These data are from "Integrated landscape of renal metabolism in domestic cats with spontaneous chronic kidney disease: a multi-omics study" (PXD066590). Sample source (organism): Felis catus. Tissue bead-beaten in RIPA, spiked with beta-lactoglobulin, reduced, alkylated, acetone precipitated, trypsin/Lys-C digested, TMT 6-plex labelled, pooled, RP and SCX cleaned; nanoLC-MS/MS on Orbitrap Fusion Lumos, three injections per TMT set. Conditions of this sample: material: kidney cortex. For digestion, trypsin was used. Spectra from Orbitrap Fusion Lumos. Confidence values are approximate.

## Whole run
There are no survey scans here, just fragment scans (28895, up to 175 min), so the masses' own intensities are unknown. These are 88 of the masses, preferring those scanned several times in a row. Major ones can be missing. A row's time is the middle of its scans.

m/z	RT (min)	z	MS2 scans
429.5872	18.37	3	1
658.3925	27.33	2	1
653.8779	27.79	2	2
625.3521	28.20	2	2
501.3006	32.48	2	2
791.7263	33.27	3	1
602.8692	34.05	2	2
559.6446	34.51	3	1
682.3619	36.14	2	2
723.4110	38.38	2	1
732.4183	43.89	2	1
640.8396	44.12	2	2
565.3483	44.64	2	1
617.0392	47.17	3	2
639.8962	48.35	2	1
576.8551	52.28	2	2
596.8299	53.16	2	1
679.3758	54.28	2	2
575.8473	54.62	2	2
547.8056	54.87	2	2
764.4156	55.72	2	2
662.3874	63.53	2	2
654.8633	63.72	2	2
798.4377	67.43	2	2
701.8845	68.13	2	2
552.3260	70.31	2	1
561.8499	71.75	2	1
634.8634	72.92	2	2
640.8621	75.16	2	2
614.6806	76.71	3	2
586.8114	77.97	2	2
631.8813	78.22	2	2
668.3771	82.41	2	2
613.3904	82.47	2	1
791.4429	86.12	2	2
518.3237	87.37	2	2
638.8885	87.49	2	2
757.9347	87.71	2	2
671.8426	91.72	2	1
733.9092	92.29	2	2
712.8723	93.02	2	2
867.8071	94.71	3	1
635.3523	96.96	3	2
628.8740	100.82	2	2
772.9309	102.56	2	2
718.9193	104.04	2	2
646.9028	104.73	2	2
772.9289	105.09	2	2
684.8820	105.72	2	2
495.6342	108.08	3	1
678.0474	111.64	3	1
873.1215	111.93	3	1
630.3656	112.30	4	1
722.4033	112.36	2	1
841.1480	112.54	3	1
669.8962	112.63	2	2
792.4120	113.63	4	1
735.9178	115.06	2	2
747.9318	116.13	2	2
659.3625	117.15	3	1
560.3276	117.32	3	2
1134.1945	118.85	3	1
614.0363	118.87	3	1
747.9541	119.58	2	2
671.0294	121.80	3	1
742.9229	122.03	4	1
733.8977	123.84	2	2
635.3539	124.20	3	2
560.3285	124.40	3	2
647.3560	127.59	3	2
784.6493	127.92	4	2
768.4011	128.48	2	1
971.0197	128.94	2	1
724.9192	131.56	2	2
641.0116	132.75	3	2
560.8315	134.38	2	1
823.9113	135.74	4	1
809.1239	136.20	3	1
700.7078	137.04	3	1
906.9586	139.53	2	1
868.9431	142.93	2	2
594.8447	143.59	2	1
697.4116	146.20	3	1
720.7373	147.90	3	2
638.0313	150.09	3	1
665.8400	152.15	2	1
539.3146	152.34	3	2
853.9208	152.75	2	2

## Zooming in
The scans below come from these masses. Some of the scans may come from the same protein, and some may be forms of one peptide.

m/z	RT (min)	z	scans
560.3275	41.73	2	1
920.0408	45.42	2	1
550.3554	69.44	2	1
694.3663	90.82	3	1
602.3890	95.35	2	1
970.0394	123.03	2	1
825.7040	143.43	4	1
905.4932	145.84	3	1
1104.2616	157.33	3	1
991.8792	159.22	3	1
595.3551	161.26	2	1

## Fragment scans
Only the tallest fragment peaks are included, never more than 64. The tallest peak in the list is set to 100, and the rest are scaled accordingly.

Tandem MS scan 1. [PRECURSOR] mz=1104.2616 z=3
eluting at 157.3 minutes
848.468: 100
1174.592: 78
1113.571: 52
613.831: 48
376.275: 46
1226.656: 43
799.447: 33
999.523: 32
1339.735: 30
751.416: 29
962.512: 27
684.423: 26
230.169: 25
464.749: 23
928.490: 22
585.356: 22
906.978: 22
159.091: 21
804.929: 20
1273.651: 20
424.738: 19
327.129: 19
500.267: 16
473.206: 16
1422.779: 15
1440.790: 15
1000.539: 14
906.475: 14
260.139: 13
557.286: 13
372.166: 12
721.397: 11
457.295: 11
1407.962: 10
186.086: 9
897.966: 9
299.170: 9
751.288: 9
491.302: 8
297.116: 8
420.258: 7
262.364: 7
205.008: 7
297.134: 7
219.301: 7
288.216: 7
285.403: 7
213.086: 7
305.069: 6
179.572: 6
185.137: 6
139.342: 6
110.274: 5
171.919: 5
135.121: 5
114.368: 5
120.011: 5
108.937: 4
Annotated peaks: 376.275 y1 +K[TMT6plex]; 491.302 y2 +D; 751.416 y4 +PY; 848.468 y5 +P; 424.738 y5^2; 962.512 y6 +N; 1174.592 y8 +PD; 1273.651 y9 +V; 457.295 b2 +[TMT6plex]-NI; 585.356 b3 +Q; 684.423 b4 +V; 799.447 b5 +D; 928.490 b6 +E; 999.523 b7 +A; 1113.571 b8 +N; 1226.656 b9 +L; 1339.735 b10 +L; 1440.790 b11 +T; 1422.779 b11-18; 186.086 internal-AN; 213.086 internal-PD; 299.170 internal-ANL; 327.129 internal-PDN; 372.166 internal-WQG; 473.206 internal-TWQG; 159.091 Imm-W; 230.169 intact tag; 1000.539 b7 iso1
Call: [TMT6plex]-NIQVDEANLLTWQGLIVPDNPPYDK[TMT6plex] (prob. 99%)
From: UBC core domain-containing protein (MRPL13, A0ABI8AF06)

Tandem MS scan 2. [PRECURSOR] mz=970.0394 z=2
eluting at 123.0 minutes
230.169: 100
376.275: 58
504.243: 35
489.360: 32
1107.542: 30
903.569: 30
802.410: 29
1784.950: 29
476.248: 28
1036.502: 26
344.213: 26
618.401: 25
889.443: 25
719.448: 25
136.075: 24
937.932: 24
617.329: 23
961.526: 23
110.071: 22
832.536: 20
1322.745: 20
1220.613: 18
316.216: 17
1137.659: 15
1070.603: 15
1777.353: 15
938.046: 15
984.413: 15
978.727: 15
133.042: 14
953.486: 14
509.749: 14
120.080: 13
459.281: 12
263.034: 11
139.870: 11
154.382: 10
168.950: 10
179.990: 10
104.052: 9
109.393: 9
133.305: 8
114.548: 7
Annotated peaks: 376.275 y1 +K[TMT6plex]; 489.360 y2 +I; 618.401 y3 +E; 719.448 y4 +T; 832.536 y5 +L; 903.569 y6 +A; 1137.659 y8 +SF; 1322.745 y10 +GQ; 344.213 b1 +[TMT6plex]-N; 504.243 b2 +C[Carbamidomethyl]; 617.329 b3 +I; 802.410 b5 +GQ; 889.443 b6 +S; 1036.502 b7 +F; 1107.542 b8 +A; 1220.613 b9 +L; 316.216 a1; 476.248 a2; 961.526 prec-17^2; 120.080 Imm-F; 133.042 Imm-C(cam); 230.169 intact tag
Call: [TMT6plex]-NC[Carbamidomethyl]IGQSFALTEIK[TMT6plex] (prob. 99%)
From: Cytochrome P450 family 4 subfamily F member 3 (CYP4F3, A0ABI8AG90)

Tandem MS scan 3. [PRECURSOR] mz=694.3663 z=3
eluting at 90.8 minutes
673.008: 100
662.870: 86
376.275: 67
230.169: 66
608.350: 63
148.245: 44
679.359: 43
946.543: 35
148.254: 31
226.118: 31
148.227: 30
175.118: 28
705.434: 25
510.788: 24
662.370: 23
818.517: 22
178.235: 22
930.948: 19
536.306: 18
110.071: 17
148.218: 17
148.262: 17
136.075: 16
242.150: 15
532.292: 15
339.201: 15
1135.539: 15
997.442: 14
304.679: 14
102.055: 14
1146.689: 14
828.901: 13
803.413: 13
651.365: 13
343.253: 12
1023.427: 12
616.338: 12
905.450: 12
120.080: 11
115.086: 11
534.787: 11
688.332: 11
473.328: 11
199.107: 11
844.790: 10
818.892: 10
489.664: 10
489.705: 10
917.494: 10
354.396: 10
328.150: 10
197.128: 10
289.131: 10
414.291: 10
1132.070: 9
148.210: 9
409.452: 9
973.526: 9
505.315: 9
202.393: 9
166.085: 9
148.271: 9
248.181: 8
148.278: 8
Annotated peaks: 175.118 y1 +R; 608.350 y6; 304.679 y6^2; 946.543 y9 +PQL; 532.292 b3 +[TMT6plex]-SQS; 679.359 b4 +F; 905.450 b6 +PE; 1135.539 b8 +TE; 651.365 a4; 102.055 Imm-E; 120.080 Imm-F; 230.169 intact tag
Call: [TMT6plex]-SQSFPETEPQLPPAPAR (prob. 90%)
From: Tensin 1 (TNS1, A0ABI7Y9K7)

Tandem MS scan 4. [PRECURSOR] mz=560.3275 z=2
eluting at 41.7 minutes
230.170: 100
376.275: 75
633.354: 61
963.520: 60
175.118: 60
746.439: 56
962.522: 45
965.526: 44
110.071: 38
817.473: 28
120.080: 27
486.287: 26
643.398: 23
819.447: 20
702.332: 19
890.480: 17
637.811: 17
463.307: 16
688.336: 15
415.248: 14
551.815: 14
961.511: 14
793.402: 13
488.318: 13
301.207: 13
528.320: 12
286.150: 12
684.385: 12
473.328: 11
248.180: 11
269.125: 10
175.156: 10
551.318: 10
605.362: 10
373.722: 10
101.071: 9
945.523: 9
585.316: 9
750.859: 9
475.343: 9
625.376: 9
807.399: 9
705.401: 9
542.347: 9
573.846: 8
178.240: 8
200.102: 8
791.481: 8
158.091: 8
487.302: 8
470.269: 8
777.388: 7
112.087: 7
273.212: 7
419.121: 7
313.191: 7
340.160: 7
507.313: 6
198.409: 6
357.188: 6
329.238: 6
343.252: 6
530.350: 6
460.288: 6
Annotated peaks: 175.118 y1 +R; 487.302 y4 +LAQ; 705.401 y6 +AF; 819.447 y7 +N; 301.207 b1 +[TMT6plex]-A; 415.248 b2 +N; 486.287 b3 +A; 633.354 b4 +F; 746.439 b5 +L; 817.473 b6 +A; 945.523 b7 +Q; 158.091 y1-17; 286.150 y2-17; 357.188 y3-17; 470.269 y4-17; 273.212 a1; 605.362 a4; 551.318 prec-18^2; 551.815 prec-17^2; 313.191 internal-LAQ; 101.071 Imm-Q; 112.087 Imm-R-17; 120.080 Imm-F; 230.170 intact tag
Call: [TMT6plex]-ANAFLAQR (prob. 99%)
From: UDP-glucose 6-dehydrogenase (UGDH, A0ABI7YGM7)

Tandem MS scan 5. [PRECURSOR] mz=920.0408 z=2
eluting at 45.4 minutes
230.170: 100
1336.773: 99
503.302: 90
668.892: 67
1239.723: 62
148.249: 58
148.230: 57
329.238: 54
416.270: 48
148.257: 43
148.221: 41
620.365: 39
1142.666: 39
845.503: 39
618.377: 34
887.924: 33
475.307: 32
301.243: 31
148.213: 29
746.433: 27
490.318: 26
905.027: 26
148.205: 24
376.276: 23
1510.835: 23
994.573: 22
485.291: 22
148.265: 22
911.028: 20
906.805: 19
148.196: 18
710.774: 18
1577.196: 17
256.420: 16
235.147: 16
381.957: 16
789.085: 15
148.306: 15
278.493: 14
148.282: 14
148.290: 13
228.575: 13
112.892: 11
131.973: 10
Annotated peaks: 376.276 y1 +K[TMT6plex]; 490.318 y2 +N; 618.377 y3 +Q; 746.433 y4 +Q; 845.503 y5 +V; 1142.666 y8 +PTV; 1239.723 y9 +P; 620.365 y9^2; 1336.773 y10 +P; 668.892 y10^2; 1510.835 y12 +SS; 329.238 b1 +[TMT6plex]-V; 416.270 b2 +S; 503.302 b3 +S; 994.573 b8; 485.291 b3-18; 301.243 a1; 475.307 a3; 911.028 prec-18^2; 230.170 intact tag
Call: [TMT6plex]-VSSPPPTVVQQNK[TMT6plex] (prob. 99%)
From: Tensin 1 (TNS1, A0ABI7Y9K7)

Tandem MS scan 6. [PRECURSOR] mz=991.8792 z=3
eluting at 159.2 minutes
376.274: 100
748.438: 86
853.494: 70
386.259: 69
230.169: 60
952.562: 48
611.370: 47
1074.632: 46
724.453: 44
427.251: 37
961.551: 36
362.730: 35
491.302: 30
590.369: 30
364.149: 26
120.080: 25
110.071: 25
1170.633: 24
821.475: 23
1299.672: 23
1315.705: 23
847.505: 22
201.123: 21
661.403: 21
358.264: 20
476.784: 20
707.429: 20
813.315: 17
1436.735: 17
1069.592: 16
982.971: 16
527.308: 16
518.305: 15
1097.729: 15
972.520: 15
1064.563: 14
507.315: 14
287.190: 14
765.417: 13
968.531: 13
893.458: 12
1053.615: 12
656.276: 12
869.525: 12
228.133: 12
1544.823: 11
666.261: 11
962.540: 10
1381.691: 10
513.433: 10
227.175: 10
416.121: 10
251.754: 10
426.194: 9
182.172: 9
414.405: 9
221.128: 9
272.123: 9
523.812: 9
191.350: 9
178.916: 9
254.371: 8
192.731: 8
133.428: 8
Annotated peaks: 376.274 y1 +K[TMT6plex]; 491.302 y2 +D; 590.369 y3 +V; 661.403 y4 +A; 748.438 y5 +S; 847.505 y6 +V; 961.551 y7 +N; 1074.632 y8 +L; 287.190 b1 +[TMT6plex]-G; 386.259 b2 +V; 611.370 b4 +PQ; 724.453 b5 +I; 853.494 b6 +E; 952.562 b7 +V; 1053.615 b8 +T; 1315.705 b10 +FD; 707.429 b5-17; 358.264 a2; 201.123 internal-VT; 227.175 internal-IL; 228.133 internal-LN; 364.149 internal-TFD; 120.080 Imm-F; 230.169 intact tag; 962.540 y7 iso1
Call: [TMT6plex]-GVPQIEVTFDIDAN[Deamidated]GILNVSAVDK[TMT6plex] (prob. 85%) or [TMT6plex]-GVPQIEVTFDIDANGILNVSAVDK[TMT6plex] as its M+1 isotope (prob. 10%)
From: Heat shock protein family A (Hsp70) member 8 (HSPA8, A0ABI7YYV4)

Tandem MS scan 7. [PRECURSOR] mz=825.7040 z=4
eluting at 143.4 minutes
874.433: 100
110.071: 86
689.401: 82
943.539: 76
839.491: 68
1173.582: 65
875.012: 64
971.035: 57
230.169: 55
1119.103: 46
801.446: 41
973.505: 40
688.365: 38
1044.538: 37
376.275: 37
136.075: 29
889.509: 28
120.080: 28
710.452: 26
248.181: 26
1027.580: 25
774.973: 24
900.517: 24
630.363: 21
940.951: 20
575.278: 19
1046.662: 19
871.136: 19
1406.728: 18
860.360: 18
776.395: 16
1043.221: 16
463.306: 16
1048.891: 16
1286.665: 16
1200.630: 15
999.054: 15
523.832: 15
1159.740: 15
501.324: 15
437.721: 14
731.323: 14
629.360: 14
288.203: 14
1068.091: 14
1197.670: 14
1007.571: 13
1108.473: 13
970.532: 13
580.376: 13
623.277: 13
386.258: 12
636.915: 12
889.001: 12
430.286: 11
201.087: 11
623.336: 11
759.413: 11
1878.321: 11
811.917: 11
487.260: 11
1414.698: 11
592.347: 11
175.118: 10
Annotated peaks: 376.275 y1 +K[TMT6plex]; 463.306 y2 +S; 592.347 y3 +E; 689.401 y4 +P; 1046.662 y5 +K[TMT6plex]; 523.832 y5^2; 1159.740 y6 +I; 580.376 y6^2; 636.915 y7^2 +L; 710.452 y8^2 +F; 774.973 y9^2 +E; 839.491 y10^2 +E; 875.012 y11^2 +A; 943.539 y12^2 +H; 629.360 y12^3; 1007.571 y13^2 +Q; 430.286 b2 +[TMT6plex]-SL; 501.324 b3 +A; 630.363 b4 +E; 759.413 b5 +E; 874.433 b6 +D; 973.505 b7 +V; 1044.538 b8 +A; 1173.582 b9 +E; 1286.665 b10 +I; 776.395 b12^2 +QH; 811.917 b13^2 +A; 940.951 b15^2 +EE; 871.136 b19^3; 999.054 y13-17^2; 201.087 internal-AE; 110.071 Imm-H; 120.080 Imm-F; 230.169 intact tag
Call: [TMT6plex]-SLAEEDVAEIQHAEEFLIK[TMT6plex]PESK[TMT6plex] (prob. 99%)
From: H/ACA ribonucleoprotein complex subunit DKC1 (DKC1, A0ABI7VTA7)

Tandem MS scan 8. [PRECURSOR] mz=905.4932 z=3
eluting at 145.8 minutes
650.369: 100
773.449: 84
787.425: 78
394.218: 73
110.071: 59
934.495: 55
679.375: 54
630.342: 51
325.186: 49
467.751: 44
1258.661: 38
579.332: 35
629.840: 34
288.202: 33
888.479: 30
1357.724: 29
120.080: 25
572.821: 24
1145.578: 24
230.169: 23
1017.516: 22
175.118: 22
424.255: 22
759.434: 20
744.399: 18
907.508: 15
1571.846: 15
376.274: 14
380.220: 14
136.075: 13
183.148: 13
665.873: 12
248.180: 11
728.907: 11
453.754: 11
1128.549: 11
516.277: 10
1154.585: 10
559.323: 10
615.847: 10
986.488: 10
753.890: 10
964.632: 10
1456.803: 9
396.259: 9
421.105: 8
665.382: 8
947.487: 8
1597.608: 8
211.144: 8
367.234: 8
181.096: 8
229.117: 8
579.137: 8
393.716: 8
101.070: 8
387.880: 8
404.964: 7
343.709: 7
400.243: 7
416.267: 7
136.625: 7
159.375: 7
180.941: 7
Annotated peaks: 175.118 y1 +R; 288.202 y2 +I; 773.449 y7; 888.479 y8 +N[Deamidated]; 1017.516 y9 +E; 1145.578 y10 +Q; 416.267 b2 +[TMT6plex]-SV; 579.332 b3 +Y; 650.369 b4 +A; 787.425 b5 +H; 394.218 b5^2; 934.495 b6 +F; 467.751 b6^2; 516.277 b7^2 +P; 572.821 b8^2 +I; 629.840 b9^2 +N; 679.375 b10^2 +V; 1456.803 b11 +V; 728.907 b11^2; 1128.549 y10-17; 759.434 a5; 1357.724 prec^2; 183.148 internal-PI-28; 211.144 internal-PI; 229.117 internal-VE; 325.186 internal-PIN; 424.255 internal-PINV; 101.070 Imm-Q; 110.071 Imm-H; 120.080 Imm-F; 136.075 Imm-Y; 230.169 intact tag; 630.342 b9^2 iso1
Call: [TMT6plex]-SVYAHFPINVVIQEN[Deamidated]GSLVEIR (prob. 90%)
From: Large ribosomal subunit protein uL6 (RPL9, A0ABI7YIU2)

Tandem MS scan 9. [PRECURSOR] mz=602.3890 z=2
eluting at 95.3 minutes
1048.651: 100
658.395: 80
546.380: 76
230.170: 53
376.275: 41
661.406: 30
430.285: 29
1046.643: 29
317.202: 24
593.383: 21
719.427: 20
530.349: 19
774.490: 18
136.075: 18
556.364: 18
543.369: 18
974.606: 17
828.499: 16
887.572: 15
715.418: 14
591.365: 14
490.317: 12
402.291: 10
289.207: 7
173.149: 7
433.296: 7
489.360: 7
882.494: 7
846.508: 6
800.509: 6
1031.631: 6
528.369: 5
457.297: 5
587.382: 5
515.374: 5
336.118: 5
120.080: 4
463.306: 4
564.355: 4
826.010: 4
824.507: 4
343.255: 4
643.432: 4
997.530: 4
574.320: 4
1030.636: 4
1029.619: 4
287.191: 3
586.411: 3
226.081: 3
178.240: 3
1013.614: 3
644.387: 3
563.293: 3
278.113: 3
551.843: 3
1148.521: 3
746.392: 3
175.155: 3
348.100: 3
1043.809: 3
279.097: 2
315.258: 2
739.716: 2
Annotated peaks: 376.275 y1 +K[TMT6plex]; 489.360 y2 +I; 546.380 y3 +G; 661.406 y4 +D; 774.490 y5 +I; 887.572 y6 +L; 317.202 b1 +[TMT6plex]-S; 430.285 b2 +L; 543.369 b3 +I; 658.395 b4 +D; 715.418 b5 +G; 828.499 b6 +I; 528.369 y3-18; 289.207 a1; 402.291 a2; 515.374 a3; 800.509 a6; 593.383 prec-18^2; 230.170 intact tag
Call: [TMT6plex]-SLIDGIK[TMT6plex] (prob. 80%) or [TMT6plex]-SILDGLK[TMT6plex] (prob. 15%)
The I/L forms fit the peaks equally well.
From: S-adenosyl-L-homocysteine hydrolase NAD binding domain-containing protein (AHCY, A0ABI7Z0G6)

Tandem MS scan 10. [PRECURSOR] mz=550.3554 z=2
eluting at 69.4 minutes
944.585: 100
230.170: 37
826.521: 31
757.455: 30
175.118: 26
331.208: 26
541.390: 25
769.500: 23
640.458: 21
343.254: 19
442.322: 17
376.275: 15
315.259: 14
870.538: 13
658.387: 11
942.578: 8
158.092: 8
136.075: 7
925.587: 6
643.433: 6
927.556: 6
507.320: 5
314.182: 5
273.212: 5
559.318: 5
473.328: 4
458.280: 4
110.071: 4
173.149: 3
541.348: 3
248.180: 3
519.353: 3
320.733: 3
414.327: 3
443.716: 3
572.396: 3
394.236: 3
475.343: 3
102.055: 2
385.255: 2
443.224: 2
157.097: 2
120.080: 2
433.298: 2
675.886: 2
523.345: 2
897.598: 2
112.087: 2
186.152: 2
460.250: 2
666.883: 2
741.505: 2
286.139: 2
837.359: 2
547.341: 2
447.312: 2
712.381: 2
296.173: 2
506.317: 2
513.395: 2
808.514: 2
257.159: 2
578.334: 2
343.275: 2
Annotated peaks: 175.118 y1 +R; 331.208 y3 +GV; 460.250 y4 +E; 559.318 y5 +V; 658.387 y6 +V; 757.455 y7 +V; 343.254 b1 +[TMT6plex]-I; 442.322 b2 +V; 541.390 b3 +V; 640.458 b4 +V; 769.500 b5 +E; 826.521 b6 +G; 925.587 b7 +V; 158.092 y1-17; 257.159 y2-17; 314.182 y3-17; 443.224 y4-17; 808.514 b6-18; 315.259 a1; 414.327 a2; 513.395 a3; 741.505 a5; 897.598 a7; 541.348 prec-18^2; 157.097 internal-GV; 286.139 internal-VEG; 102.055 Imm-E; 112.087 Imm-R-17; 230.170 intact tag
Call: [TMT6plex]-IVVVEGVR (prob. 99%)
From: Trifunctional enzyme subunit beta, mitochondrial (HADHB, A0ABI7XL76)

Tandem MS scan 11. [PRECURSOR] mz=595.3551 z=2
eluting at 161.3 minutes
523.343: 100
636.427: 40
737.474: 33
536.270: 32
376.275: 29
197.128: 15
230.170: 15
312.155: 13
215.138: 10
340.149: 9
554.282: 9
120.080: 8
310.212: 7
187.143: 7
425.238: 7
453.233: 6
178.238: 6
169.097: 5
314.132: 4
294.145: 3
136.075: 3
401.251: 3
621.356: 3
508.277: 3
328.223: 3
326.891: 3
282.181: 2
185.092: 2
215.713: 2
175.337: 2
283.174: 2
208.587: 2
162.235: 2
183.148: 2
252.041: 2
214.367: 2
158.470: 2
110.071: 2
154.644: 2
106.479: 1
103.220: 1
Annotated peaks: 376.275 y1 +K[TMT6plex]; 185.092 b2 +[Acetyl]-AA; 230.170 intact tag
Call: [Acetyl]-AAGRRLM[Oxidation]K[TMT6plex] (prob. 90%)
From: a variant or close relative of UBC core domain-containing protein (MRPL13, A0ABI8AF06)

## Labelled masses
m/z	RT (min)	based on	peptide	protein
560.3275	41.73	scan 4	[TMT6plex]-ANAFLAQR	UGDH
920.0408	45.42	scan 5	[TMT6plex]-VSSPPPTVVQQNK[TMT6plex]	TNS1
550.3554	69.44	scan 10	[TMT6plex]-IVVVEGVR	HADHB
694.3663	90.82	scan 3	[TMT6plex]-SQSFPETEPQLPPAPAR	TNS1
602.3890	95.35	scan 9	[TMT6plex]-SLIDGIK[TMT6plex] (I or L uncertain)	AHCY
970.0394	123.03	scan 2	[TMT6plex]-NC[Carbamidomethyl]IGQSFALTEIK[TMT6plex]	CYP4F3
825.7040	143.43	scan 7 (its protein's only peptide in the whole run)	[TMT6plex]-SLAEEDVAEIQHAEEFLIK[TMT6plex]PESK[TMT6plex]	DKC1 (rests on one peptide)
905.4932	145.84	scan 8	[TMT6plex]-SVYAHFPINVVIQEN[Deamidated]GSLVEIR	RPL9
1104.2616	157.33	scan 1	[TMT6plex]-NIQVDEANLLTWQGLIVPDNPPYDK[TMT6plex]	MRPL13
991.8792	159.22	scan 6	[TMT6plex]-GVPQIEVTFDIDAN[Deamidated]GILNVSAVDK[TMT6plex] (modification uncertain)	HSPA8
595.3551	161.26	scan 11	[Acetyl]-AAGRRLM[Oxidation]K[TMT6plex]	a variant or close relative of MRPL13

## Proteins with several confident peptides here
- Scans 1 and 11: 2 peptides of UBC core domain-containing protein (MRPL13, A0ABI8AF06) or of its close relatives.
- Scans 3 and 5: 2 peptides of Tensin 1 (TNS1, A0ABI7Y9K7). These scans cover residues 765-781 and 1669-1681 of its 1901 residues.